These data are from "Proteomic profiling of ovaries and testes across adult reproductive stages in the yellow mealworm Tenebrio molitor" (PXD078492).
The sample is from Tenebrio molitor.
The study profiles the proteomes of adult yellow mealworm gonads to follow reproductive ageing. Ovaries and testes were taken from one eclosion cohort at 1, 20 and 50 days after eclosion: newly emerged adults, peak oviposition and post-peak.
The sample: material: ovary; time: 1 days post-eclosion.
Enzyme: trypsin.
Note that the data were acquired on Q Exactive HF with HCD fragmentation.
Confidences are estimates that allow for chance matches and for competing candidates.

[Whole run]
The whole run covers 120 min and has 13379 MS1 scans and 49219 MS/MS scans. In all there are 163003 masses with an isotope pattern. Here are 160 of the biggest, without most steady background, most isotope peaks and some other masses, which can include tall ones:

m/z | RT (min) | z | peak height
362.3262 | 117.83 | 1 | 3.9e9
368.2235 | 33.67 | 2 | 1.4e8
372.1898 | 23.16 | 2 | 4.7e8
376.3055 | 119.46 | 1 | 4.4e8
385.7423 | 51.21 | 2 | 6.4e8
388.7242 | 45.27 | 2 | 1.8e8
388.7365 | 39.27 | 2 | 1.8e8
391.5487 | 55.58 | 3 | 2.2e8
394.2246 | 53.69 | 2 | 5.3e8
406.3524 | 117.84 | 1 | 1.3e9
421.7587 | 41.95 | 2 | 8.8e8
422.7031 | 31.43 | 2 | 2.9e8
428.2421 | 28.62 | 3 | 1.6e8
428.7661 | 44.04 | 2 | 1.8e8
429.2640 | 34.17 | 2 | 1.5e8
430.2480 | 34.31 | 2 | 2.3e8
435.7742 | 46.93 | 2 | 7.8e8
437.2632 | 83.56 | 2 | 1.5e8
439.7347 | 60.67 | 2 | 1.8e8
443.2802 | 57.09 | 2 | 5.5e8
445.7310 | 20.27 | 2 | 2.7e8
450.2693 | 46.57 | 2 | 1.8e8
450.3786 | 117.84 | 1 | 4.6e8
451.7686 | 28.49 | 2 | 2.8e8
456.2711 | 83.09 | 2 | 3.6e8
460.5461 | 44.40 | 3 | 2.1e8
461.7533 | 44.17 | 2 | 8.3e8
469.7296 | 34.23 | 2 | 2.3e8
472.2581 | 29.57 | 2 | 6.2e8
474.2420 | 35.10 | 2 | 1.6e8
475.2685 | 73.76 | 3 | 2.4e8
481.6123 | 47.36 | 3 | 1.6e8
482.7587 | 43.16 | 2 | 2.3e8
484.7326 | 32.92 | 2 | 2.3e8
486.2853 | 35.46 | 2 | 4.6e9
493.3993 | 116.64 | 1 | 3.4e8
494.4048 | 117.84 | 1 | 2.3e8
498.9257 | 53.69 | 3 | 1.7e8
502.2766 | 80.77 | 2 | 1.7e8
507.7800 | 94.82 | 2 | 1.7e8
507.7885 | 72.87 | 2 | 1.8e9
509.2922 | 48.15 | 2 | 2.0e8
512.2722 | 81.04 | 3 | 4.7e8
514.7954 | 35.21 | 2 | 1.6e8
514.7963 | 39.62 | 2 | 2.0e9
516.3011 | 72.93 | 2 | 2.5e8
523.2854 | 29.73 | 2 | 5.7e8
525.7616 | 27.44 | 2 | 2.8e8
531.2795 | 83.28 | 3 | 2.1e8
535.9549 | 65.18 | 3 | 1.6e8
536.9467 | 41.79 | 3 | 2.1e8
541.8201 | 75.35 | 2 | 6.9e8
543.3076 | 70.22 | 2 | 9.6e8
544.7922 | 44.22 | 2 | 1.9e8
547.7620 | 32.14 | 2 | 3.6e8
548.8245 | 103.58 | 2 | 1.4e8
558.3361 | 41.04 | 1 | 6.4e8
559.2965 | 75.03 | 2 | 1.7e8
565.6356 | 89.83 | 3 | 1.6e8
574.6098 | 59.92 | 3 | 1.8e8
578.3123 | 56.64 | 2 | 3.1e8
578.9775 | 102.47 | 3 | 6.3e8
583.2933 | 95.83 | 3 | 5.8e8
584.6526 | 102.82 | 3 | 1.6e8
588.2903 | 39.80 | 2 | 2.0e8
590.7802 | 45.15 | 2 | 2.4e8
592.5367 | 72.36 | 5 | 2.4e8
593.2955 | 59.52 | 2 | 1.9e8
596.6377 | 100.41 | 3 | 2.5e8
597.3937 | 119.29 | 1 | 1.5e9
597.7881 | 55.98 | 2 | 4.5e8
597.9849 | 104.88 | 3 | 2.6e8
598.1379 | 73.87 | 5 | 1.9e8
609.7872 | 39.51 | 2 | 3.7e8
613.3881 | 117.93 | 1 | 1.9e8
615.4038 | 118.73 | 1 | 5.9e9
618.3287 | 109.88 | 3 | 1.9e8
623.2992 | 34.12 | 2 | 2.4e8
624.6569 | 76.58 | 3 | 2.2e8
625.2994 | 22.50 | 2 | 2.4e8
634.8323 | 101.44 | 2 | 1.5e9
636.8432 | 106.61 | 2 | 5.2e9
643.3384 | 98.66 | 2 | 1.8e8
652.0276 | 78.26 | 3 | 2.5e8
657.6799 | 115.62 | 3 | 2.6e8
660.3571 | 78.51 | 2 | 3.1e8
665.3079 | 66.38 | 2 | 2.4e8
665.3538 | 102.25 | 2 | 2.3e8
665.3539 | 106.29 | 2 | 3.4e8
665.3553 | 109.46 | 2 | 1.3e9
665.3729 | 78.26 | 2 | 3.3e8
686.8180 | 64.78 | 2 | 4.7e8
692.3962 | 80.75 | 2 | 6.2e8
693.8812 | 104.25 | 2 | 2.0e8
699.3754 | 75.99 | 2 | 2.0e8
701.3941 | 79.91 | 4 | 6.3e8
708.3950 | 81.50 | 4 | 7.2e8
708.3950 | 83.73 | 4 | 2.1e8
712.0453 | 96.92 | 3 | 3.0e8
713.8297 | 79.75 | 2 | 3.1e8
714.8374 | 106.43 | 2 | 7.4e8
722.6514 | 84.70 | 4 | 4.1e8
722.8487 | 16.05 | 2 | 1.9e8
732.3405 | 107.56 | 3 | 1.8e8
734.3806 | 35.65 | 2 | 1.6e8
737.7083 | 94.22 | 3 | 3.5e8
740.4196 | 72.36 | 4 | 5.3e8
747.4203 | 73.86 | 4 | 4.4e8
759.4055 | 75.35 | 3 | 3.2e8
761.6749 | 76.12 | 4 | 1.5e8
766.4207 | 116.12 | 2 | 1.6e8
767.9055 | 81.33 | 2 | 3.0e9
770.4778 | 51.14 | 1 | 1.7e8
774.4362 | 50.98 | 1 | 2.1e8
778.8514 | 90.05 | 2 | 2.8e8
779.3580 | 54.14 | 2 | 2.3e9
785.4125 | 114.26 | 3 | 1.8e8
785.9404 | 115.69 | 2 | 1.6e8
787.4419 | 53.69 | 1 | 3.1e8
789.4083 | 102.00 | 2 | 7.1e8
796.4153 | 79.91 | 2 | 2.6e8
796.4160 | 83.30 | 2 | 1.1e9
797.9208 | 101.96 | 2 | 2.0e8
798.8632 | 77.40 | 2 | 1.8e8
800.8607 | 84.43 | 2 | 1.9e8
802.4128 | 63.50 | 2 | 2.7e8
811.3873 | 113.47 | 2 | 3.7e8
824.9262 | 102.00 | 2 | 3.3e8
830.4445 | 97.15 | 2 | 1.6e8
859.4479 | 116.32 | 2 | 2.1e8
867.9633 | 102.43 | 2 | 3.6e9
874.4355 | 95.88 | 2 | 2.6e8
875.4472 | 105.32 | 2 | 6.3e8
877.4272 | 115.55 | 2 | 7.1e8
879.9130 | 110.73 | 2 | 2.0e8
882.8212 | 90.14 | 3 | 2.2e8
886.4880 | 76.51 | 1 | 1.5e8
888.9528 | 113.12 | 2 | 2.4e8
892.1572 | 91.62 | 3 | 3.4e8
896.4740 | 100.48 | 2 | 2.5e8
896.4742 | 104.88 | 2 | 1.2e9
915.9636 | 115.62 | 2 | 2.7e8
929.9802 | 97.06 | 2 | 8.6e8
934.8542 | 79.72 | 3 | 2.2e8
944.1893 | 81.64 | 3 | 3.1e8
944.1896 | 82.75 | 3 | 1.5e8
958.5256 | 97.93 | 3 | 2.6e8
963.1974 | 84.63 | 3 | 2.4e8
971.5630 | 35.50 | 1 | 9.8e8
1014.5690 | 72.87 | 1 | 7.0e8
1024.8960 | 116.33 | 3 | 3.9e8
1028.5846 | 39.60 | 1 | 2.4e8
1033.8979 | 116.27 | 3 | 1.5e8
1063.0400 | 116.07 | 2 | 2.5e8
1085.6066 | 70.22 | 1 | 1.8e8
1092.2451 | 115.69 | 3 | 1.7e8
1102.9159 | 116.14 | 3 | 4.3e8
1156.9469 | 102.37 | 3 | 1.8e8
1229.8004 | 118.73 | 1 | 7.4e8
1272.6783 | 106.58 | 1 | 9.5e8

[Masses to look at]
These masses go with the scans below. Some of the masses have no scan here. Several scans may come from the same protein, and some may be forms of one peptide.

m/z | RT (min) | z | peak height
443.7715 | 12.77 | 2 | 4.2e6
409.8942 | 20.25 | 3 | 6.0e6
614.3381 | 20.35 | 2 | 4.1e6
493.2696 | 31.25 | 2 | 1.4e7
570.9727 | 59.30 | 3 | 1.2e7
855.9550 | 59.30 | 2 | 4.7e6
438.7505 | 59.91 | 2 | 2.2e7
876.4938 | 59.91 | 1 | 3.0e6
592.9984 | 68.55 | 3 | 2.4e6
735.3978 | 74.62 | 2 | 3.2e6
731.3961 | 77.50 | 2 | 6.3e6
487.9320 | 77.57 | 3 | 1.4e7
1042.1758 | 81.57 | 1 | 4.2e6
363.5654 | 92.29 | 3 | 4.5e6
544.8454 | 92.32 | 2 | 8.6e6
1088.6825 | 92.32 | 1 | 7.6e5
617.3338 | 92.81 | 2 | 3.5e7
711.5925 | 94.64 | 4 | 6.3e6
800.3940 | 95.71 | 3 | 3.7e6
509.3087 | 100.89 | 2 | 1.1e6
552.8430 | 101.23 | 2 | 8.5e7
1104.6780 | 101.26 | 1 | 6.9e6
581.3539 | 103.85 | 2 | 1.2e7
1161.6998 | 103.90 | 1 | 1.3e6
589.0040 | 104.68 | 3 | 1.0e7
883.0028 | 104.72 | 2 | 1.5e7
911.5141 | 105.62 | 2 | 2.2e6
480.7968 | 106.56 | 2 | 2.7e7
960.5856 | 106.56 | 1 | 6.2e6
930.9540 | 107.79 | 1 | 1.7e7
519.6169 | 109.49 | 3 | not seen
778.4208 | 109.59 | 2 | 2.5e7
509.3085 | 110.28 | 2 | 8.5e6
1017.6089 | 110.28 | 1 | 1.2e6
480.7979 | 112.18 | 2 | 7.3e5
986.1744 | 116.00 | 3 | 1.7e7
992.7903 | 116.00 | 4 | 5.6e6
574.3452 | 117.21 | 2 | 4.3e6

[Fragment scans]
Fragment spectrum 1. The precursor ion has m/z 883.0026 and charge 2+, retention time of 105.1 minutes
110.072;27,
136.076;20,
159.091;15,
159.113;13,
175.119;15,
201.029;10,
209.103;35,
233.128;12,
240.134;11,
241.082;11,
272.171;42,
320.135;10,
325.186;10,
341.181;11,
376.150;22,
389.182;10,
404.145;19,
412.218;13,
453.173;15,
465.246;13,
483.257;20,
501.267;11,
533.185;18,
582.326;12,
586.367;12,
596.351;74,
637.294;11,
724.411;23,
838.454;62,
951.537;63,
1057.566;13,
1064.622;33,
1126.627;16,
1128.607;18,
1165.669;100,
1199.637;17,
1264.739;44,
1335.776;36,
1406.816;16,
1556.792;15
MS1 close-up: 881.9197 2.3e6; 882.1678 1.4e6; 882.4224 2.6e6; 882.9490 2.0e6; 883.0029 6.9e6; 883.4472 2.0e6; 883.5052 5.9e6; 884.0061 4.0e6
Best hit: GSLTAAVTLLNQPNLPR [very high, 99%]
Source protein: Apolipophorin (GEV33_014302, A0A8J6LD42)
Annotation: {"y1": 175.119, "b3-H2O": 240.134, "y2": 272.171, "internal-PNL": 325.186, "b4-H2O": 341.181, "b5-H2O": 412.218, "b6-H2O": 483.257, "b6": 501.267, "b7-H2O": 582.326, "y5": 596.351, "y6": 724.411, "y7": 838.454, "y8": 951.537, "y9": 1064.622, "y10": 1165.669, "y11": 1264.739, "y12": 1335.776, "y13": 1406.816}

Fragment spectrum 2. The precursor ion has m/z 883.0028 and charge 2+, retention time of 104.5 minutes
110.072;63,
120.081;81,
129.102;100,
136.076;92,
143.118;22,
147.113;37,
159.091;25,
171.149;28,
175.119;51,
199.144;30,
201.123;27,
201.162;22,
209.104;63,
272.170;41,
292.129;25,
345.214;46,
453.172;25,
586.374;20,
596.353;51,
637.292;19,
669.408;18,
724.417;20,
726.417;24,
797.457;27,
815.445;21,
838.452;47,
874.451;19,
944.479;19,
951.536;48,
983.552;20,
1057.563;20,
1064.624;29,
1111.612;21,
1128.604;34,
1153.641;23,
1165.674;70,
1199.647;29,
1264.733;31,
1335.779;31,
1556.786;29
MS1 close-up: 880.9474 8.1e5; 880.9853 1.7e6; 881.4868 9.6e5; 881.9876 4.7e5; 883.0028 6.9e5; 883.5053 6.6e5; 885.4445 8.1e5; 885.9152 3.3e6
The same precursor as scan 1. The peaks in common include that scan's y5, y6, y7, y8, y9, y10, y11 and y12.
Best hit: GSLTAAVTLLNQPNLPR [very high, 99%]
Source protein: Apolipophorin (GEV33_014302, A0A8J6LD42)
Annotation: {"y1": 175.119, "y2": 272.170, "y5": 596.353, "y6": 724.417, "y7": 838.452, "y8": 951.536, "y9": 1064.624, "y10": 1165.674, "y11": 1264.733, "y12": 1335.779}

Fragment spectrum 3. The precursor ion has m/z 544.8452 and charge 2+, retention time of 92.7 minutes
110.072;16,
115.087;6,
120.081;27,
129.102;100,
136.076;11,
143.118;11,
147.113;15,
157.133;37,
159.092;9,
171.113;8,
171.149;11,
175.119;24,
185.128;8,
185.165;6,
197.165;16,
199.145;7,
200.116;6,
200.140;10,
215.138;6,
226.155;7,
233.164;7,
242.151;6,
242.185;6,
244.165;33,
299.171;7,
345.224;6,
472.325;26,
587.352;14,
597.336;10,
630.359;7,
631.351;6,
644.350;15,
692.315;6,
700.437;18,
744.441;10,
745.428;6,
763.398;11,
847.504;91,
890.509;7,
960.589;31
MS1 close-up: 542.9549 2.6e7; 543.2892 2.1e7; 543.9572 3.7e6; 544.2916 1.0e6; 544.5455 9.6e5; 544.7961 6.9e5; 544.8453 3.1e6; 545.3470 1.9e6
Best hit: KIFLDALLR [very high, 99%]
Source protein: Apolipophorin (GEV33_014302, A0A8J6LD42)
Annotation: {"immonium F": 120.081, "y1": 175.119, "b2": 242.185, "y4": 472.325, "y5": 587.352, "y6": 700.437, "y7": 847.504, "y8": 960.589}

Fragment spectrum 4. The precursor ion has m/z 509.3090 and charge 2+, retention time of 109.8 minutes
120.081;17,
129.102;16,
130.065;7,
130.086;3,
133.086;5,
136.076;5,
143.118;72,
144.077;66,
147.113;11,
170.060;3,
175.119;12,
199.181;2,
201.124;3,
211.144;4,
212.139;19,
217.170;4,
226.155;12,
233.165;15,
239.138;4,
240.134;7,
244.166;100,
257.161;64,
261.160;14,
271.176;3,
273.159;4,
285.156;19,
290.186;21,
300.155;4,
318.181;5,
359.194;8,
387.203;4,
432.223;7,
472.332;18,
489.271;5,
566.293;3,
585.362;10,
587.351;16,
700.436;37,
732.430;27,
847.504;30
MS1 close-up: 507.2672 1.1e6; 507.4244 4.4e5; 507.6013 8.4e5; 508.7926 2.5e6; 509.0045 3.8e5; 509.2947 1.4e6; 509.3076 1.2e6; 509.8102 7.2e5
Against scan 3, the neutral mass is about 71.07 Da lighter. Recurring here: scan 3's y1, y5, y6 and y7.
Best hit: [+57.0215]-IFLDALLR [high, 85%]
Source protein: Apolipophorin (GEV33_014302, A0A8J6LD42)
Annotation: {"immonium F": 120.081, "a1": 143.118, "y1": 175.119, "y2-NH3": 271.176, "a2": 290.186, "internal-LDA": 300.155, "b2": 318.181, "y5": 587.351, "y6": 700.436, "y7": 847.504}

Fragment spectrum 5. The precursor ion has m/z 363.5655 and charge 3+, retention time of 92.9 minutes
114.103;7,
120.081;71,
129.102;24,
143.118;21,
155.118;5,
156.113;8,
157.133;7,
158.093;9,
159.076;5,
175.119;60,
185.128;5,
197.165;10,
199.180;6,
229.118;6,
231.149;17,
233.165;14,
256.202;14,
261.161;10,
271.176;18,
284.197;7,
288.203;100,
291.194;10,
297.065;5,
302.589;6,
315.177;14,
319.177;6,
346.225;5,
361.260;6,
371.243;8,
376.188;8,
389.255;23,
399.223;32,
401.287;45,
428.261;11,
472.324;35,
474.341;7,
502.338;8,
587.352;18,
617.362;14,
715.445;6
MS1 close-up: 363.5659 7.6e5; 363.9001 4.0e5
Same neutral mass as scan 3, at another charge and at about the same time. Shared peaks include that scan's y1, y4 and y5.
Best hit: KIFLDALLR [very high, 99%]
Source protein: Apolipophorin (GEV33_014302, A0A8J6LD42)
Annotation: {"immonium F": 120.081, "internal-AL-CO": 157.133, "y1-NH3": 158.093, "y1": 175.119, "internal-AL": 185.128, "internal-LD": 229.118, "internal-IF-CO": 233.165, "internal-IF": 261.161, "y2-NH3": 271.176, "y2": 288.203, "a3": 361.260, "b3-H2O": 371.243, "internal-FLD": 376.188, "b3": 389.255, "y3": 401.287, "y4": 472.324, "a4": 474.341, "b4": 502.338, "y5": 587.352, "b5": 617.362}

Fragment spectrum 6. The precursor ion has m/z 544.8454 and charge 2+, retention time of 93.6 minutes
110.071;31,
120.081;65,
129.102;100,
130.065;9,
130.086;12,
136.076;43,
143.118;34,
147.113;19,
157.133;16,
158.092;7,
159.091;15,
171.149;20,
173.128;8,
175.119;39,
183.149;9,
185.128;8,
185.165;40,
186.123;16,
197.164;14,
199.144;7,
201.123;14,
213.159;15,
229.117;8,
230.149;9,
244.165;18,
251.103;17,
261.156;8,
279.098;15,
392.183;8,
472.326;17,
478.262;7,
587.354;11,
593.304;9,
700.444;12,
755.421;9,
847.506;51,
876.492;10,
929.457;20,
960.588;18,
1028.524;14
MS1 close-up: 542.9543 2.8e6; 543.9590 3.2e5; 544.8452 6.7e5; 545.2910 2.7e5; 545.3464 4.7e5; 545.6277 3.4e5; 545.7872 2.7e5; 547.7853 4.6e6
The same precursor as scan 3. Recurring here: that scan's y1, y4, y5, y6, y7 and y8.
Best hit: KIFLDALLR [very high, 99%]
Source protein: Apolipophorin (GEV33_014302, A0A8J6LD42)
Annotation: {"immonium F": 120.081, "y1-NH3": 158.092, "y1": 175.119, "y4": 472.326, "y5": 587.354, "y6": 700.444, "y7": 847.506, "y8": 960.588}

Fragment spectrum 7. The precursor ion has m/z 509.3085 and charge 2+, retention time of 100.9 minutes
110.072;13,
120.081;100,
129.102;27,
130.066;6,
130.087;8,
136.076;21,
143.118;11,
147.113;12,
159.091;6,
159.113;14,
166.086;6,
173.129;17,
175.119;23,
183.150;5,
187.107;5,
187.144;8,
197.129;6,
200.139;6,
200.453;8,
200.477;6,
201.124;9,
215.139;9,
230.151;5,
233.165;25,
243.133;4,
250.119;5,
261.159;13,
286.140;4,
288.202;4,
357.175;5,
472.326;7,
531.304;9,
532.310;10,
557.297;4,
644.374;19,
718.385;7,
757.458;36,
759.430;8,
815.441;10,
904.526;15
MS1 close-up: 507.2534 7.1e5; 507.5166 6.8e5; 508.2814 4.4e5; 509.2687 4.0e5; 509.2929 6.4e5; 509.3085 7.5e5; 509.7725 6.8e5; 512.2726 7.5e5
Compared with scan 5, the neutral mass is about 71.07 Da lighter. Shared peaks include that scan's y1, y2 and y4.
Best hit: IFLD[+57.0215]ALLR [high, 90%]
Source protein: Apolipophorin (GEV33_014302, A0A8J6LD42)
Annotation: {"immonium F": 120.081, "y1": 175.119, "a2": 233.165, "b2": 261.159, "internal-LD[+57.0215]": 286.140, "y2": 288.202, "internal-LD[+57.0215]A": 357.175, "y4": 472.326, "y5": 644.374, "y6": 757.458, "y7": 904.526}

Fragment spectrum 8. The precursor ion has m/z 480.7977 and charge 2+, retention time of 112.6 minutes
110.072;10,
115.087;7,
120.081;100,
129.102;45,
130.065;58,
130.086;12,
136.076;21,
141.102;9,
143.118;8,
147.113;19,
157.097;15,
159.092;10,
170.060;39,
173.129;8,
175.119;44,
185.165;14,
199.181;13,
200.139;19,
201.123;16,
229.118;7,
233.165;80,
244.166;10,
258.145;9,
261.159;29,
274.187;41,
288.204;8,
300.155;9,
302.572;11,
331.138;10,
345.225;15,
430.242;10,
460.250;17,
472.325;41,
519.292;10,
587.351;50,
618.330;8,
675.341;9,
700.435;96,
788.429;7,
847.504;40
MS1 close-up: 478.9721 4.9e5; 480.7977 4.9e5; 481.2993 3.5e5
Relative to scan 7, the neutral mass is about 57.02 Da lighter. The peaks in common include that scan's b2, y1, y2 and y4. Moved by the same mass: scan 7's y5 to 587.351, y6 to 700.435, y7 to 847.504.
Best hit: IFLDALLR [very high, 99%]
Source protein: Apolipophorin (GEV33_014302, A0A8J6LD42)
Annotation: {"immonium F": 120.081, "y1": 175.119, "internal-LD-CO": 201.123, "internal-LD": 229.118, "a2": 233.165, "b2": 261.159, "y2": 288.204, "internal-LDA": 300.155, "y4": 472.325, "y5": 587.351, "y6": 700.435, "y7": 847.504}

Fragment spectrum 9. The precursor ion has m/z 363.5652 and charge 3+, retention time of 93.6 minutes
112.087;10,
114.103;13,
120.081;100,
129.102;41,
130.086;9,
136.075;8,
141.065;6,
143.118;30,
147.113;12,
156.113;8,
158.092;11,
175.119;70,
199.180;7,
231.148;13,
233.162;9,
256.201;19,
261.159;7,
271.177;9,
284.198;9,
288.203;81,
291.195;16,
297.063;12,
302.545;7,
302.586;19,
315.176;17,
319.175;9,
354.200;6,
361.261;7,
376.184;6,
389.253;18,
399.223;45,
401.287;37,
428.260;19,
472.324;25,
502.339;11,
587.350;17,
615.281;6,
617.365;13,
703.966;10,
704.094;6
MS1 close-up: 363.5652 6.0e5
The same precursor as scan 5. Shared peaks include scan 5's b3, b4, b5, y1, y2, y3, y4 and y5.
Best hit: KIFLDALLR [very high, 99%]
Source protein: Apolipophorin (GEV33_014302, A0A8J6LD42)
Annotation: {"immonium R-NH3": 112.087, "immonium F": 120.081, "y1-NH3": 158.092, "y1": 175.119, "internal-IF": 261.159, "y2-NH3": 271.177, "y2": 288.203, "a3": 361.261, "internal-FLD": 376.184, "b3": 389.253, "y3": 401.287, "y4": 472.324, "b4": 502.339, "y5": 587.350, "b5": 617.365}

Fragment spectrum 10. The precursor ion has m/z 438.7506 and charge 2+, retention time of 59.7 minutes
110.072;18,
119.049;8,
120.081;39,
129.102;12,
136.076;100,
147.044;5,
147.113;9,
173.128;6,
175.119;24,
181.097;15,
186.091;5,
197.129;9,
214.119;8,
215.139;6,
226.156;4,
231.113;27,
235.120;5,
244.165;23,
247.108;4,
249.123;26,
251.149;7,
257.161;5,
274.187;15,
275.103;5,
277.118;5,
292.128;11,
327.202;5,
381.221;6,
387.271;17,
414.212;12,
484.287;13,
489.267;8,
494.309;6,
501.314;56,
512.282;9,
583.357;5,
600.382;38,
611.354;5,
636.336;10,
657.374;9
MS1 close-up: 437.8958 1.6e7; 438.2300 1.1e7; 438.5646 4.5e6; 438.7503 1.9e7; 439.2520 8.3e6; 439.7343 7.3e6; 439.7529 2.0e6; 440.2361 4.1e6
Best hit: EFVNLVR [very high, 99%]
Source protein: Apolipophorin (GEV33_014302, A0A8J6LD42)
Annotation: {"immonium F": 120.081, "y1": 175.119, "internal-VN": 214.119, "a2": 249.123, "y2-NH3": 257.161, "y2": 274.187, "b2": 277.118, "internal-VNL": 327.202, "y3": 387.271, "y4-NH3": 484.287, "y4": 501.314, "y5-NH3": 583.357, "y5": 600.382}

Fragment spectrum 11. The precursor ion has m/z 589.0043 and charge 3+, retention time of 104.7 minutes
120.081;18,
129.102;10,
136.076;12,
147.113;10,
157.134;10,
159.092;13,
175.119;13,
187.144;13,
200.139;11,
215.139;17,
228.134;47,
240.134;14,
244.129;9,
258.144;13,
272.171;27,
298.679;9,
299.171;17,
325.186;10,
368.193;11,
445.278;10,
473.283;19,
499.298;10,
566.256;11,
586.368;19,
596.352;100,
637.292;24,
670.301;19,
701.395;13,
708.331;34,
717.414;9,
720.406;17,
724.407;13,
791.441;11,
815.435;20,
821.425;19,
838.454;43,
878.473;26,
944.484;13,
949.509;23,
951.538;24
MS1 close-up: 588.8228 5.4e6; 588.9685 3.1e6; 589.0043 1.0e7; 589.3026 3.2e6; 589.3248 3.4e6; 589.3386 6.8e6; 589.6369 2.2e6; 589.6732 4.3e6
The same neutral mass as scan 2, in a different charge state and at about the same time. The peaks in common include that scan's y1, y2, y5, y6, y7 and y8.
Best hit: GSLTAAVTLLNQPNLPR [very high, 99%]
Source protein: Apolipophorin (GEV33_014302, A0A8J6LD42)
Annotation: {"y1": 175.119, "b3-H2O": 240.134, "internal-TAA": 244.129, "b3": 258.144, "y2": 272.171, "y5^2": 298.679, "internal-PNL": 325.186, "y4": 499.298, "y5": 596.352, "y6": 724.407, "y7-NH3": 821.425, "y7": 838.454, "y8": 951.538}

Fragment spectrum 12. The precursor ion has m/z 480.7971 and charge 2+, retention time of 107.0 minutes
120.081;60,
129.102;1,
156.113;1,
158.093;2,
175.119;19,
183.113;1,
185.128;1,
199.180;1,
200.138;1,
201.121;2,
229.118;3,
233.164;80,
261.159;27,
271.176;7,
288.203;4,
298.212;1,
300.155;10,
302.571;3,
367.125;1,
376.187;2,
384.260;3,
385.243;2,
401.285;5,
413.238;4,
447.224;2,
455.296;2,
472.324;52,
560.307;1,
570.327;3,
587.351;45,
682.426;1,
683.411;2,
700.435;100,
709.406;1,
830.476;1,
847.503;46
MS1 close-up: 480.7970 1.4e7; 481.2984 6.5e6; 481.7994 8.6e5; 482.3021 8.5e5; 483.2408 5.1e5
The same precursor as scan 8, but 6 min earlier. Shared peaks include that scan's b2, y1, y2, y4, y5, y6 and y7.
Best hit: IFLDALLR [very high, 99%]
Source protein: Apolipophorin (GEV33_014302, A0A8J6LD42)
Annotation: {"immonium F": 120.081, "y1-NH3": 158.093, "y1": 175.119, "internal-AL": 185.128, "internal-LD-CO": 201.121, "internal-LD": 229.118, "a2": 233.164, "b2": 261.159, "y2-NH3": 271.176, "y2": 288.203, "internal-ALL": 298.212, "internal-LDA": 300.155, "internal-FLD": 376.187, "y3-NH3": 384.260, "y3": 401.285, "internal-LDAL": 413.238, "internal-FLDA": 447.224, "y4-NH3": 455.296, "y4": 472.324, "b5": 560.307, "y5-NH3": 570.327, "y5": 587.351, "y6-H2O": 682.426, "y6-NH3": 683.411, "y6": 700.435, "y7-NH3": 830.476, "y7": 847.503}

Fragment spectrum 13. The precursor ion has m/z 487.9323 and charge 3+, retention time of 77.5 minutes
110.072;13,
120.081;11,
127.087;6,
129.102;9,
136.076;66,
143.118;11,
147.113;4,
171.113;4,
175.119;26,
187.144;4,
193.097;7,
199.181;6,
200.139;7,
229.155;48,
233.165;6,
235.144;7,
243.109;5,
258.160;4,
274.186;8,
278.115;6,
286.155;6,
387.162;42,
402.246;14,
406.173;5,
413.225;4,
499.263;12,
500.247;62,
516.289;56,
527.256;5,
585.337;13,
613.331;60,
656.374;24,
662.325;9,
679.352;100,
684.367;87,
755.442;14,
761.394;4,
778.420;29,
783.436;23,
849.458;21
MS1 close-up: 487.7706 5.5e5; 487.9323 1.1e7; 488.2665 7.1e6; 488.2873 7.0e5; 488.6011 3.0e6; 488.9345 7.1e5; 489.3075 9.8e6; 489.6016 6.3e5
Best hit: RDDLLAVYNQVR [very high, 99%]
Source protein: Apolipophorin (GEV33_014302, A0A8J6LD42)
Annotation: {"immonium Y": 136.076, "internal-AV-CO": 143.118, "internal-AV": 171.113, "y1": 175.119, "internal-NQ": 243.109, "y2": 274.186, "internal-YN": 278.115, "b3": 387.162, "y3": 402.246, "internal-YNQ": 406.173, "y4-NH3": 499.263, "b4": 500.247, "y4": 516.289, "a5": 585.337, "b5": 613.331, "a6": 656.374, "y5-NH3": 662.325, "y5": 679.352, "b6": 684.367, "a7": 755.442, "y6-NH3": 761.394, "y6": 778.420, "b7": 783.436, "y7": 849.458}

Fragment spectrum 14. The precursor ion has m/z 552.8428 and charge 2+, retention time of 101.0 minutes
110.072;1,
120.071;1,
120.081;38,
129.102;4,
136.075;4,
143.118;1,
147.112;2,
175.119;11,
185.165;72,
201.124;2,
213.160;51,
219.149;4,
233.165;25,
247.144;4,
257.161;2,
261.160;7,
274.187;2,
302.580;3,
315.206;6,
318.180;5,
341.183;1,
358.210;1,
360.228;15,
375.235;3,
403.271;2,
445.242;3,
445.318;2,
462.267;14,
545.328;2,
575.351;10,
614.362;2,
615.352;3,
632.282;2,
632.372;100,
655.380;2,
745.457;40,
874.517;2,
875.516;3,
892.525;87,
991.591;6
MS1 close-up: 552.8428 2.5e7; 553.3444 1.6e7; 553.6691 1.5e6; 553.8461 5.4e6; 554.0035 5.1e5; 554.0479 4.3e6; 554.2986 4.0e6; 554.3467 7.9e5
Best hit: LVFLGLSTVR [very high, 99%]
Source protein: Apolipophorin (GEV33_014302, A0A8J6LD42)
Annotation: {"immonium F": 120.081, "y1": 175.119, "a2": 185.165, "internal-LS": 201.124, "b2": 213.160, "internal-VF-CO": 219.149, "internal-FL-CO": 233.165, "internal-VF": 247.144, "y2-NH3": 257.161, "internal-FL": 261.160, "y2": 274.187, "internal-FLG": 318.180, "y3-NH3": 358.210, "b3": 360.228, "y3": 375.235, "y4-NH3": 445.242, "y4": 462.267, "y5": 575.351, "y6-H2O": 614.362, "y6-NH3": 615.352, "y6": 632.372, "y7": 745.457, "y8-H2O": 874.517, "y8": 892.525, "y9": 991.591}

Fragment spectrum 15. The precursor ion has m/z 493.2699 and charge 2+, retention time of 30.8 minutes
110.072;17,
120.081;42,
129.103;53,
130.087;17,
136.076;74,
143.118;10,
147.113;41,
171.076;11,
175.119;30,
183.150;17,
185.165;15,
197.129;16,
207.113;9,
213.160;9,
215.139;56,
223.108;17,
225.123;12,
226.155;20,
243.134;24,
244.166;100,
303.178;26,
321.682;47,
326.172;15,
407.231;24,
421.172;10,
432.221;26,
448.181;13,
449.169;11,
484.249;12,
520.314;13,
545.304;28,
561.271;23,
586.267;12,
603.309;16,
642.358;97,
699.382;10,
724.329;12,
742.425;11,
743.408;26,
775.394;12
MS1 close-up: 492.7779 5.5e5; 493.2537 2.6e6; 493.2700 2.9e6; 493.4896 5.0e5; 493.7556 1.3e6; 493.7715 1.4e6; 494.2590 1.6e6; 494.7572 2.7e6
Best hit: ELTPIEQR [very high, 98%]
Source protein: Apolipophorin (GEV33_014302, A0A8J6LD42)
Annotation: {"y1": 175.119, "a2": 215.139, "b2-H2O": 225.123, "b2": 243.134, "y2": 303.178, "y5^2": 321.682, "b3-H2O": 326.172, "y3": 432.221, "y4": 545.304, "y5": 642.358, "y6": 743.408}

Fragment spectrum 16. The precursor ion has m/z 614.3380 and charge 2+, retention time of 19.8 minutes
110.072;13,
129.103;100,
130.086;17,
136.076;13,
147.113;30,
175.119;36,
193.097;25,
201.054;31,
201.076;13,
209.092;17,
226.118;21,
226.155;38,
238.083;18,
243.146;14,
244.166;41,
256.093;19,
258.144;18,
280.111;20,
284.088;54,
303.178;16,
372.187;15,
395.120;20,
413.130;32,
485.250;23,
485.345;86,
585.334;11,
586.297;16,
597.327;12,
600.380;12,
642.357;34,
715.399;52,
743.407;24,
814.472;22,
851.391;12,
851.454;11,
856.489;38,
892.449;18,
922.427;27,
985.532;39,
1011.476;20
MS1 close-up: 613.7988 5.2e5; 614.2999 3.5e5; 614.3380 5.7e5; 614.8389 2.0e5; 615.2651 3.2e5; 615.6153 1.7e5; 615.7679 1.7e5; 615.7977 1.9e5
Relative to scan 15, this peptide measures about 242.14 Da heavier. Recurring here: scan 15's y1, y2, y5 and y6.
Best hit: NKELTPIEQR [very high, 99%]
Source protein: Apolipophorin (GEV33_014302, A0A8J6LD42)
Annotation: {"y1": 175.119, "b2-NH3": 226.118, "b2": 243.146, "y2": 303.178, "b3": 372.187, "y5": 642.357, "y6": 743.407, "y7": 856.489, "y8": 985.532}

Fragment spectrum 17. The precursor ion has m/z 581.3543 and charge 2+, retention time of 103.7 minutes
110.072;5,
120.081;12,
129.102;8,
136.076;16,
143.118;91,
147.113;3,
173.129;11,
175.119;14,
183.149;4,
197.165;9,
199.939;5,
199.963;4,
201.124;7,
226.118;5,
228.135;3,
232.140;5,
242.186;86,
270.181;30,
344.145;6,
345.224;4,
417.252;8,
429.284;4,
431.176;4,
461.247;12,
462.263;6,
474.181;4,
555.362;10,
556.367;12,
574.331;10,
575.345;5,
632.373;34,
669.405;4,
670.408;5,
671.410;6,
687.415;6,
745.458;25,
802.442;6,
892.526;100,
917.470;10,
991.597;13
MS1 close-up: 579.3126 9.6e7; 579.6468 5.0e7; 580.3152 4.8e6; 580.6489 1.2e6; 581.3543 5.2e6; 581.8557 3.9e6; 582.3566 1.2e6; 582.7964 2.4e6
Compared with scan 14, the neutral mass is about 57.02 Da heavier. Recurring here: scan 14's y1, y4, y5, y6, y7, y8 and y9. Moved by the same mass: scan 14's b2 to 270.181, b3 to 417.252.
Best hit: [+57.0215]-LVFLGLSTVR [high, 85%]
Source protein: Apolipophorin (GEV33_014302, A0A8J6LD42)
Annotation: {"immonium F": 120.081, "a1": 143.118, "internal-LS-CO": 173.129, "y1": 175.119, "internal-LS": 201.124, "a2": 242.186, "b2": 270.181, "b3": 417.252, "y4": 462.263, "y5": 575.345, "y6": 632.373, "y7": 745.458, "y8": 892.526, "y9": 991.597}

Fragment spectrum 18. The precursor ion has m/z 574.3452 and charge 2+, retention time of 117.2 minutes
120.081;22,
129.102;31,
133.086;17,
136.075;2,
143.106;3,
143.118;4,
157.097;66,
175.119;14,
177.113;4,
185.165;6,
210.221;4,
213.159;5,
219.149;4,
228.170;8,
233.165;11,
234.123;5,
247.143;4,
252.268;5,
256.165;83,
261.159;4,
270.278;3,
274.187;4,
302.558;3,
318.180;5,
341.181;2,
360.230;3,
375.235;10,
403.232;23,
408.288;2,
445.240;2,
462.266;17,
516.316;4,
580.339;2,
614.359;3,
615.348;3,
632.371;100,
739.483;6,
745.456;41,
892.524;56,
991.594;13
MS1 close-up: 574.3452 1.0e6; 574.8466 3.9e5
Relative to scan 17, the neutral mass is about 14.02 Da lighter. Recurring here: that scan's y1, y4, y6, y7, y8 and y9. Moved by the same mass: scan 17's b2 to 256.165, b3 to 403.232.
Best hit: [+43.0058]-LVFLGLSTVR [high, 90%]
Source protein: Apolipophorin (GEV33_014302, A0A8J6LD42)
Annotation: {"immonium F": 120.081, "a1": 129.102, "b1": 157.097, "y1": 175.119, "internal-VF-CO": 219.149, "a2": 228.170, "internal-FL-CO": 233.165, "internal-VF": 247.143, "b2": 256.165, "internal-FL": 261.159, "y2": 274.187, "internal-FLG": 318.180, "internal-VFL": 360.230, "y3": 375.235, "b3": 403.232, "y4-NH3": 445.240, "y4": 462.266, "b4": 516.316, "y6-H2O": 614.359, "y6-NH3": 615.348, "y6": 632.371, "y7": 745.456, "y8": 892.524, "y9": 991.594}

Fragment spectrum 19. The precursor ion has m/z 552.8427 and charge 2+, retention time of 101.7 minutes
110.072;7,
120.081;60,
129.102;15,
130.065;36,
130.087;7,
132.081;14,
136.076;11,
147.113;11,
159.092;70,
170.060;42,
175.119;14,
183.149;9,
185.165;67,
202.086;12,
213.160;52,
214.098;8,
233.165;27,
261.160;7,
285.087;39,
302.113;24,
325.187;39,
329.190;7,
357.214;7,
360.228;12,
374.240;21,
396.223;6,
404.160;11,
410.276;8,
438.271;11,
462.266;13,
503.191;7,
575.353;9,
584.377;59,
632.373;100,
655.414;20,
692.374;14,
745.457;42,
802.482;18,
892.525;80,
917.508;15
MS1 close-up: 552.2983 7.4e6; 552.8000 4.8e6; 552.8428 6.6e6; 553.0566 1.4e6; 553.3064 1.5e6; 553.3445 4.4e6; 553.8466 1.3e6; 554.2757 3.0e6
Same precursor as scan 14. Shared peaks include scan 14's b2, b3, y1, y4, y5, y6, y7 and y8.
Best hit: LVFLGLSTVR [very high, 99%]
Source protein: Apolipophorin (GEV33_014302, A0A8J6LD42)
Annotation: {"immonium F": 120.081, "y1": 175.119, "a2": 185.165, "b2": 213.160, "internal-FL-CO": 233.165, "internal-FL": 261.160, "b3": 360.228, "y4": 462.266, "y5": 575.353, "y6": 632.373, "y7": 745.457, "y8": 892.525}
Likely interfering peptide: WDFAPINIK/2 at m/z 552.30, with y1 147.113, b2 302.113, y3 374.240, y5 584.377, y6 655.414, y7 802.482, y8 917.508

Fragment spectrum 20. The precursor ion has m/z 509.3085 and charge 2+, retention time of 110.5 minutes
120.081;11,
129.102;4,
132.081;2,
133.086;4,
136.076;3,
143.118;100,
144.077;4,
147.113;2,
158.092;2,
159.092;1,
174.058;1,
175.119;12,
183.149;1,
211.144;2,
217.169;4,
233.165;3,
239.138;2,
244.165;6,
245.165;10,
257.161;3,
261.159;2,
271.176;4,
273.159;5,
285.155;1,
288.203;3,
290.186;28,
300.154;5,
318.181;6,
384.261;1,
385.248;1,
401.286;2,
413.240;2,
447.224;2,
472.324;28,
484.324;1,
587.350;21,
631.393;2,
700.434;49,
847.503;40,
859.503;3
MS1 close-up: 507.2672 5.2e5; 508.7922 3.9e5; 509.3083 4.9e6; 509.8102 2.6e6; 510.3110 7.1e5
The same precursor as scan 7, but 10 min later. A modification may sit on another residue here, which would move the fragments between the two sites. Recurring here: scan 7's y1, y2 and y4.
Best hit: [+57.0215]-IFLDALLR [high, 85%]
Source protein: Apolipophorin (GEV33_014302, A0A8J6LD42)
Annotation: {"immonium F": 120.081, "a1": 143.118, "y1-NH3": 158.092, "y1": 175.119, "internal-FL-CO": 233.165, "internal-FL": 261.159, "y2-NH3": 271.176, "y2": 288.203, "a2": 290.186, "internal-LDA": 300.154, "b2": 318.181, "y3-NH3": 384.261, "y3": 401.286, "internal-LDAL": 413.240, "internal-FLDA": 447.224, "y4": 472.324, "y5": 587.350, "y6": 700.434, "y7": 847.503}

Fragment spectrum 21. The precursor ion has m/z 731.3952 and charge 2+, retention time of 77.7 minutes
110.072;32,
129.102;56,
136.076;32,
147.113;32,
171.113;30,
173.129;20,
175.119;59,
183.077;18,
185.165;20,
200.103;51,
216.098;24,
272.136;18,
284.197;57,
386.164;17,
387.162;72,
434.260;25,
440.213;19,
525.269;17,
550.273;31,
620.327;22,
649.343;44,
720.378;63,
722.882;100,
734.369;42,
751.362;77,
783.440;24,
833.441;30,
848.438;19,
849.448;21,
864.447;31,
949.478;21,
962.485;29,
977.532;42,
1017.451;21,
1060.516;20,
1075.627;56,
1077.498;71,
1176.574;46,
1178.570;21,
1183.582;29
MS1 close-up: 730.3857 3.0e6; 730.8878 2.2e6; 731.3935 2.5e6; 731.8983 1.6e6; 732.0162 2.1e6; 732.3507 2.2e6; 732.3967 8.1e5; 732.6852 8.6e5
Same neutral mass as scan 13, in a different charge state and at about the same time. Shared peaks include scan 13's b3, b7 and y1.
Best hit: RDDLLAVYNQVR [high, 90%]
Source protein: Apolipophorin (GEV33_014302, A0A8J6LD42)
Annotation: {"immonium Y": 136.076, "y1": 175.119, "b2": 272.136, "internal-LAV": 284.197, "b3": 387.162, "parent-NH3^2": 722.882, "b7": 783.440, "y9": 1075.627}

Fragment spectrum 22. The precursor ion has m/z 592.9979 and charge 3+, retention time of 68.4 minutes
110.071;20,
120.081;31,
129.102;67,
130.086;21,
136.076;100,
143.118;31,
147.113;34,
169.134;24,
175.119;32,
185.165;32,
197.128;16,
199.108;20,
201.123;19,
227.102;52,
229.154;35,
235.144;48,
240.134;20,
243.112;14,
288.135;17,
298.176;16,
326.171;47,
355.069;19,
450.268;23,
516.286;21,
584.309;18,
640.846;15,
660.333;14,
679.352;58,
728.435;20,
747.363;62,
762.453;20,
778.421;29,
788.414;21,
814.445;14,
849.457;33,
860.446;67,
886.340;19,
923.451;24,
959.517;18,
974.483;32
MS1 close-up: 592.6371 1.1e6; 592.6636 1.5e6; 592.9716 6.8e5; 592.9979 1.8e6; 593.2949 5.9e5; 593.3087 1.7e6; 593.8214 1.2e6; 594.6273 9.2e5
Best hit: VSKRDDLLAVYNQVR selected as M+1 [high, 90%]
Source protein: Apolipophorin (GEV33_014302, A0A8J6LD42)
Annotation: {"immonium Y": 136.076, "y1": 175.119, "b3-NH3": 298.176, "y4": 516.286, "y5": 679.352, "y6": 778.421, "b7": 814.445, "y7": 849.457}

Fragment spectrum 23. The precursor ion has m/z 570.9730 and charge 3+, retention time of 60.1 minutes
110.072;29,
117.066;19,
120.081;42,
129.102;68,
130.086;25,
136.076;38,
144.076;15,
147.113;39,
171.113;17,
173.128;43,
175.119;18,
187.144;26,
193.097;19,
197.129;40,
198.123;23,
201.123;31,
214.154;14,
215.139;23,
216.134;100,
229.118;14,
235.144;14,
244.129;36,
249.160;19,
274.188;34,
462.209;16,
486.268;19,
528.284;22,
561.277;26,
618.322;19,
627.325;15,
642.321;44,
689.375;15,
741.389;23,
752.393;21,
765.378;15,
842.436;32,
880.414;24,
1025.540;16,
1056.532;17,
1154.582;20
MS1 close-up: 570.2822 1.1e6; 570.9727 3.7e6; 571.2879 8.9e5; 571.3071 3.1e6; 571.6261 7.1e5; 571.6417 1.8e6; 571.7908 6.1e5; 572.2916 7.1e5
Best hit: QLAQTIDVTVGEHTAK [high, 90%]
Source protein: Apolipophorin (GEV33_014302, A0A8J6LD42)
Annotation: {"immonium H": 110.072, "y1-H2O": 129.102, "y1-NH3": 130.086, "y1": 147.113, "y2-NH3": 201.123, "a2": 214.154, "y15^3": 528.284, "y12-NH3^2": 627.325, "y6": 642.321, "y7": 741.389, "b7-H2O": 752.393, "y8": 842.436, "y10": 1056.532}

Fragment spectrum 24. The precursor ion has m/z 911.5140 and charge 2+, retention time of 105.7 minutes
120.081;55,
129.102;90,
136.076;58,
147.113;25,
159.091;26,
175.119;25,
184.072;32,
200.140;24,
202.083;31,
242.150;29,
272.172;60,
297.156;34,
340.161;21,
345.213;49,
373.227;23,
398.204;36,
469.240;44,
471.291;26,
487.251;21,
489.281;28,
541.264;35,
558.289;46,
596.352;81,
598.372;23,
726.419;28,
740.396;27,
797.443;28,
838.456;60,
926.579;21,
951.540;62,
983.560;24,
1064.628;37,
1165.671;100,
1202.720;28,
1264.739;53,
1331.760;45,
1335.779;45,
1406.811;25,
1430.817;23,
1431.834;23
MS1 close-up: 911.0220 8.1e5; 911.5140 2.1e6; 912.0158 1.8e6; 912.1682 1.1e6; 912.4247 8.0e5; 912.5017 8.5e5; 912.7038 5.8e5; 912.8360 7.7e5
Compared with scan 11, this peptide measures about 57.02 Da heavier. The peaks in common include that scan's y1, y2, y5, y7 and y8.
Best hit: [+57.0215]-GSLTAAVTLLNQPNLPR [low, 50%]
Source protein: Apolipophorin (GEV33_014302, A0A8J6LD42), if the peptide is right
Annotation: {"y1": 175.119, "b2-H2O": 184.072, "b2": 202.083, "internal-AAV": 242.150, "y2": 272.172, "b3-H2O": 297.156, "internal-NQP": 340.161, "b4-H2O": 398.204, "b5-H2O": 469.240, "b5": 487.251, "b6": 558.289, "y5": 596.352, "b8-H2O": 740.396, "y7": 838.456, "y8": 951.540, "y9": 1064.628, "y10": 1165.671, "y11": 1264.739, "y12": 1335.779, "y13": 1406.811}

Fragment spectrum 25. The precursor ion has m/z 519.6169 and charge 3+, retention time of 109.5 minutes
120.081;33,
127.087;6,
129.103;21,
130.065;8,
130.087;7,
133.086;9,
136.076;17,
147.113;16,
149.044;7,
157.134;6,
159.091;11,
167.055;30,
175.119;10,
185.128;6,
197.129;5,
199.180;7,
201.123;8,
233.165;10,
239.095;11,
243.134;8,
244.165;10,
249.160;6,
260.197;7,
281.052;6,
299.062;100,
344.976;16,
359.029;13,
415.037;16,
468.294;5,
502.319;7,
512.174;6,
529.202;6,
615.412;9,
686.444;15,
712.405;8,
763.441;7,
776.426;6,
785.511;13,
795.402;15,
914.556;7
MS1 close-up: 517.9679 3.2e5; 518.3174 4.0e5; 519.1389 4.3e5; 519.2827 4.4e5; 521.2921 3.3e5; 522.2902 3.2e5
Best hit: AGNGDNIEVAIELLK selected as M+1 [very high, 99%]
Source protein: Apolipophorin (GEV33_014302, A0A8J6LD42)
Annotation: {"y1-H2O": 129.103, "y1-NH3": 130.087, "y1": 147.113, "y2": 260.197, "y4": 502.319, "b6-NH3": 512.174, "b6": 529.202, "y5": 615.412, "y6": 686.444, "y7": 785.511, "y8": 914.556}

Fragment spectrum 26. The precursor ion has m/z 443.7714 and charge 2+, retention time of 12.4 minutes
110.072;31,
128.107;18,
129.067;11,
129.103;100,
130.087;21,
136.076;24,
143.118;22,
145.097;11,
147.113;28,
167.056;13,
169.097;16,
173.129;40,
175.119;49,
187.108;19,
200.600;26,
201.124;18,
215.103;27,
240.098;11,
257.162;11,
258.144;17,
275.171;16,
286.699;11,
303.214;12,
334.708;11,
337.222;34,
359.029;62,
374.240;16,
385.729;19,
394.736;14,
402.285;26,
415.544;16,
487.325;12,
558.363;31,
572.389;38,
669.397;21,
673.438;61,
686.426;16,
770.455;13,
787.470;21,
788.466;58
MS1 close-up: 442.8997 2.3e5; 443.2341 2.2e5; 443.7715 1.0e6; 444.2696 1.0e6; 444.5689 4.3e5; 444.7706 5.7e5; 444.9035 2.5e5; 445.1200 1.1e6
Best hit: VTQALVQK [very high, 99%]
Source protein: Apolipophorin (GEV33_014302, A0A8J6LD42)
Annotation: {"y1-H2O": 129.103, "y1-NH3": 130.087, "y1": 147.113, "a2": 173.129, "b2": 201.124, "y2-H2O": 257.162, "y2-NH3": 258.144, "y2": 275.171, "y3": 374.240, "y7-NH3^2": 385.729, "y4": 487.325, "y5": 558.363, "y6-NH3": 669.397, "y6": 686.426, "y7": 787.470}

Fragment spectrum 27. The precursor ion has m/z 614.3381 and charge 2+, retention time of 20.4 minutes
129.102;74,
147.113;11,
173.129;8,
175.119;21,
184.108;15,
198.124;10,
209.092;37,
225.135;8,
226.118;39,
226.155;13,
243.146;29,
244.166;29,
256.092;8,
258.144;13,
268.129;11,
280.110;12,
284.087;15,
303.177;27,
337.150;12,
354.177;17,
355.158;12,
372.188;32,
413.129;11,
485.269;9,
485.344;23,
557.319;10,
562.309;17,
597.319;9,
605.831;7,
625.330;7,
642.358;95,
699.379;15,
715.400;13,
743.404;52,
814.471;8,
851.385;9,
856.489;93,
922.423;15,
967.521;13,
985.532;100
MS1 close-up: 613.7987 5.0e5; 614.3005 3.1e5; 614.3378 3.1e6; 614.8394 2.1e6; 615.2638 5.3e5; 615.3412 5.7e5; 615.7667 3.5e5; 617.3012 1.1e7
The same precursor as scan 16. Recurring here: that scan's b2, b3, y1, y2, y5, y6, y7 and y8.
Best hit: NKELTPIEQR [very high, 99%]
Source protein: Apolipophorin (GEV33_014302, A0A8J6LD42)
Annotation: {"y1": 175.119, "b2-H2O": 225.135, "b2-NH3": 226.118, "b2": 243.146, "internal-KE": 258.144, "y2": 303.177, "b3-H2O": 354.177, "b3-NH3": 355.158, "b3": 372.188, "b4": 485.269, "y9^2": 557.319, "parent-NH3^2": 605.831, "y5-NH3": 625.330, "y5": 642.358, "y6": 743.404, "y7": 856.489, "y8-H2O": 967.521, "y8": 985.532}

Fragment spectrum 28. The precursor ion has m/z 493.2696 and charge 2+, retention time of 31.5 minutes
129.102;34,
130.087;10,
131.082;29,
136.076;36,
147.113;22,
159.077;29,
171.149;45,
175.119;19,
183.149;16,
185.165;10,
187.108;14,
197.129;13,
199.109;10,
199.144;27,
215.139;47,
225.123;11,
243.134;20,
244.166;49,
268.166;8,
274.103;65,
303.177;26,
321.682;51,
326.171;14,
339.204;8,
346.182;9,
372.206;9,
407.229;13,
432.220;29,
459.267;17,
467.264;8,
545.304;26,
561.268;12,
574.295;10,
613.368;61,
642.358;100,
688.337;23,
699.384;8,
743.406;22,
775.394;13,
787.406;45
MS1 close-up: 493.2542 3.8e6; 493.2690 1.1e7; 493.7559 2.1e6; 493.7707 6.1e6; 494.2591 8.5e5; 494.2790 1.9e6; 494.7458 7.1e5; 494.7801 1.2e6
Same precursor as scan 15. Recurring here: scan 15's b2, y1, y2, y3, y4, y5, y5^2 and y6.
Best hit: ELTPIEQR [high, 95%]
Source protein: Apolipophorin (GEV33_014302, A0A8J6LD42)
Annotation: {"y1": 175.119, "a2": 215.139, "b2-H2O": 225.123, "b2": 243.134, "y2": 303.177, "y5^2": 321.682, "b3-H2O": 326.171, "y6^2": 372.206, "y3": 432.220, "y4": 545.304, "y5": 642.358, "y6": 743.406}

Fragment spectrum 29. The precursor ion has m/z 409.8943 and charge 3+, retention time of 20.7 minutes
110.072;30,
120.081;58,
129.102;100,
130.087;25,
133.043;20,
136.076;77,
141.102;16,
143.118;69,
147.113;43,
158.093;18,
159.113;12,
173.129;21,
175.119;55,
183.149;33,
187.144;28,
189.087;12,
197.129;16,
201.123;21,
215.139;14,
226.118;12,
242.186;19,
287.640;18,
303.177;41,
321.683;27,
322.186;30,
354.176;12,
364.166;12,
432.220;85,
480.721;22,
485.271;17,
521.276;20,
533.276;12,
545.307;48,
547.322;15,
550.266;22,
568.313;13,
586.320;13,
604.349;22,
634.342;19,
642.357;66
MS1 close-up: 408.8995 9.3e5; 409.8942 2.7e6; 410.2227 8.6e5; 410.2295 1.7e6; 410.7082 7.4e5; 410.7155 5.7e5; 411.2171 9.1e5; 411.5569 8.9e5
Same neutral mass as scan 16, in a different charge state. The peaks in common include that scan's y1, y2 and y5.
Best hit: NKELTPIEQR [very high, 99%]
Source protein: Apolipophorin (GEV33_014302, A0A8J6LD42)
Annotation: {"y1-NH3": 158.093, "y1": 175.119, "b2-NH3": 226.118, "y2": 303.177, "y5^2": 321.683, "b3-H2O": 354.176, "y3": 432.220, "b4": 485.271, "y4": 545.307, "b5-H2O": 568.313, "b5": 586.320, "y5": 642.357}

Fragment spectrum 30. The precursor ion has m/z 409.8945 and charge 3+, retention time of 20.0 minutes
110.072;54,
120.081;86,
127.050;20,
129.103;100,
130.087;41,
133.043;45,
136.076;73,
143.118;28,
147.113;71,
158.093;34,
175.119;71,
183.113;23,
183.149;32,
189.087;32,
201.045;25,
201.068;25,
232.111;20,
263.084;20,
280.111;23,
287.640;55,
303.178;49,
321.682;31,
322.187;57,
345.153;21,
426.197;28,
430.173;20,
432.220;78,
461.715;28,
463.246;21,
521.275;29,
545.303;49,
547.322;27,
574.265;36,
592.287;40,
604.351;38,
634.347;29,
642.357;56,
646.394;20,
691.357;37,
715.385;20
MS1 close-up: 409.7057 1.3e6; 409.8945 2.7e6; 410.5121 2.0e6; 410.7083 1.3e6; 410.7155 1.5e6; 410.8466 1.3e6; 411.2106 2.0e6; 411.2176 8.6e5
Same neutral mass as scan 27, at another charge and at about the same time. Recurring here: that scan's y1, y2 and y5.
Best hit: NKELTPIEQR [very high, 98%]
Source protein: Apolipophorin (GEV33_014302, A0A8J6LD42)
Annotation: {"y1-NH3": 158.093, "y1": 175.119, "y2": 303.178, "y5^2": 321.682, "y3": 432.220, "y4": 545.303, "y5": 642.357}

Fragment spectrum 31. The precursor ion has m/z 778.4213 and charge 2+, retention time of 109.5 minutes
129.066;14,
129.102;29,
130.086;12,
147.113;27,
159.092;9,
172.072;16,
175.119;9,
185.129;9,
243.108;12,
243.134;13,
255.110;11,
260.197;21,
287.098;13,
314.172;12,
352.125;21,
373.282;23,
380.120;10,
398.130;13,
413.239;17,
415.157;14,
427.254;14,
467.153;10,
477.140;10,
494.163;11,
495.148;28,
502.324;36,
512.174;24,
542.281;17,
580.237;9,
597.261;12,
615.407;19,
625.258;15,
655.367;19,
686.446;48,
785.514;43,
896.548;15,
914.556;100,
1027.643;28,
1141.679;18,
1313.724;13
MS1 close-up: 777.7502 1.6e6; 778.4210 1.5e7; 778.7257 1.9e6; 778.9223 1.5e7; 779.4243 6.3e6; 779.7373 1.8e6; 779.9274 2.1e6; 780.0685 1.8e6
Best hit: AGNGDNIEVAIELLK [very high, 99%]
Source protein: Apolipophorin (GEV33_014302, A0A8J6LD42)
Annotation: {"b2": 129.066, "y1-H2O": 129.102, "y1-NH3": 130.086, "y1": 147.113, "internal-GN": 172.072, "internal-AI": 185.129, "b3": 243.108, "internal-IE": 243.134, "y2": 260.197, "internal-NGD": 287.098, "internal-AIE": 314.172, "y3": 373.282, "b5-NH3": 398.130, "internal-IEVA": 413.239, "b5": 415.157, "internal-AIEL": 427.254, "y4": 502.324, "b6-NH3": 512.174, "y5": 615.407, "b7-NH3": 625.258, "y6": 686.446, "y7": 785.514, "y8-H2O": 896.548, "y8": 914.556, "y9": 1027.643, "y10": 1141.679, "y12": 1313.724}

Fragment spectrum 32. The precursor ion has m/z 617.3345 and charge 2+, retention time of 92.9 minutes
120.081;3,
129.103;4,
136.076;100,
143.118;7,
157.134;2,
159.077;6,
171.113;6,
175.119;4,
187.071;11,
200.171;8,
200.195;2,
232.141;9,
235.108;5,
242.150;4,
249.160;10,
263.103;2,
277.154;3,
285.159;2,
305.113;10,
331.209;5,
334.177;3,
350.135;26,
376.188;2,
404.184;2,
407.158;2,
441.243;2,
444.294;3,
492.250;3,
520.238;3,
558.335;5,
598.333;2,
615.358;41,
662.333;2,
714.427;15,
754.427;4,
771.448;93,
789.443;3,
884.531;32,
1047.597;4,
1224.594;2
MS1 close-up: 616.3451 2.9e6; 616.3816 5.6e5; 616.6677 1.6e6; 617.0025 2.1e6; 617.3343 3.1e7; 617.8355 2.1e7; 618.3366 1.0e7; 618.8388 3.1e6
Best hit: DAYLGVGNLVGR [very high, 99%]
Source protein: Apolipophorin (GEV33_014302, A0A8J6LD42)
Annotation: {"immonium Y": 136.076, "internal-LG-CO": 143.118, "a2": 159.077, "internal-LG": 171.113, "y1": 175.119, "b2": 187.071, "y2": 232.141, "internal-AY": 235.108, "internal-YL-CO": 249.160, "internal-YL": 277.154, "y3": 331.209, "internal-YLG": 334.177, "b3": 350.135, "y4": 444.294, "b5": 520.238, "y5": 558.335, "y6-NH3": 598.333, "y6": 615.358, "y7": 714.427, "y8-NH3": 754.427, "y8": 771.448, "y9": 884.531, "y10": 1047.597}

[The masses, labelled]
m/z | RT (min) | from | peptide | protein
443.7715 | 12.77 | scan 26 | VTQALVQK | Apolipophorin (A0A8J6LD42)
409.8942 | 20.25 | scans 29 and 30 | NKELTPIEQR | Apolipophorin (A0A8J6LD42)
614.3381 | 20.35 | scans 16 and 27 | NKELTPIEQR | Apolipophorin (A0A8J6LD42)
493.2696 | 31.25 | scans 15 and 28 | ELTPIEQR | Apolipophorin (A0A8J6LD42)
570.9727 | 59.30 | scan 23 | QLAQTIDVTVGEHTAK | Apolipophorin (A0A8J6LD42)
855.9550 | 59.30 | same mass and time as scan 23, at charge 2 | QLAQTIDVTVGEHTAK | Apolipophorin (A0A8J6LD42)
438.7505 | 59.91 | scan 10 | EFVNLVR | Apolipophorin (A0A8J6LD42)
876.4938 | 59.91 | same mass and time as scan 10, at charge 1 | EFVNLVR | Apolipophorin (A0A8J6LD42)
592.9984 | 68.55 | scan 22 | VSKRDDLLAVYNQVR selected as M+1 | Apolipophorin (A0A8J6LD42)
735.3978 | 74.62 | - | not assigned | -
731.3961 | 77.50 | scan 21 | RDDLLAVYNQVR | Apolipophorin (A0A8J6LD42)
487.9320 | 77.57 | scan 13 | RDDLLAVYNQVR | Apolipophorin (A0A8J6LD42)
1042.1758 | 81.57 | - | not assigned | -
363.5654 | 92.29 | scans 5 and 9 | KIFLDALLR | Apolipophorin (A0A8J6LD42)
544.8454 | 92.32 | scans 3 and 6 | KIFLDALLR | Apolipophorin (A0A8J6LD42)
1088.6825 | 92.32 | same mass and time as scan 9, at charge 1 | KIFLDALLR | Apolipophorin (A0A8J6LD42)
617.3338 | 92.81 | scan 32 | DAYLGVGNLVGR | Apolipophorin (A0A8J6LD42)
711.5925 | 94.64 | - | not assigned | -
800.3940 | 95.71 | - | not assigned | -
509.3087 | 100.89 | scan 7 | IFLD[+57.0215]ALLR | Apolipophorin (A0A8J6LD42)
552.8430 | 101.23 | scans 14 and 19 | LVFLGLSTVR | Apolipophorin (A0A8J6LD42)
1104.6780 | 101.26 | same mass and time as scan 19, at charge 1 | LVFLGLSTVR | Apolipophorin (A0A8J6LD42)
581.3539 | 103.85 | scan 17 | [+57.0215]-LVFLGLSTVR | Apolipophorin (A0A8J6LD42)
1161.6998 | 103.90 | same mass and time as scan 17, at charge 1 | [+57.0215]-LVFLGLSTVR | Apolipophorin (A0A8J6LD42)
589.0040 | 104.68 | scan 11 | GSLTAAVTLLNQPNLPR | Apolipophorin (A0A8J6LD42)
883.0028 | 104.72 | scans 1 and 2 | GSLTAAVTLLNQPNLPR | Apolipophorin (A0A8J6LD42)
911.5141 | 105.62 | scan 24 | [+57.0215]-GSLTAAVTLLNQPNLPR (uncertain) | Apolipophorin (A0A8J6LD42), if the peptide is right
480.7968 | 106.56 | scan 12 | IFLDALLR | Apolipophorin (A0A8J6LD42)
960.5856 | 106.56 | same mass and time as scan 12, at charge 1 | IFLDALLR | Apolipophorin (A0A8J6LD42)
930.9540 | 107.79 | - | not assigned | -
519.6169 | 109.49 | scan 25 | AGNGDNIEVAIELLK selected as M+1 | Apolipophorin (A0A8J6LD42)
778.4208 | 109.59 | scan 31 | AGNGDNIEVAIELLK | Apolipophorin (A0A8J6LD42)
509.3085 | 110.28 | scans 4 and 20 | [+57.0215]-IFLDALLR | Apolipophorin (A0A8J6LD42)
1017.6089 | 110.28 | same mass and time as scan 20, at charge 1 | [+57.0215]-IFLDALLR | Apolipophorin (A0A8J6LD42)
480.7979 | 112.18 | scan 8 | IFLDALLR | Apolipophorin (A0A8J6LD42)
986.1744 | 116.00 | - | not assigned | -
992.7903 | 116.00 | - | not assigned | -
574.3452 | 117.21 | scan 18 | [+43.0058]-LVFLGLSTVR | Apolipophorin (A0A8J6LD42)

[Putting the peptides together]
- Scans 1, 2, 3, 4, 5, 6, 7, 8, 9, 10, 11, 12, 13, 14, 15, 16, 17, 18, 19, 20, 21, 22, 23, 25, 26, 27, 28, 29, 30, 31 and 32: 13 peptides of Apolipophorin (GEV33_014302, A0A8J6LD42). These scans cover residues 301-323, 327-341, 354-397, 402-430 and 446-453 of its 3355 residues. Scan 24 may belong here too.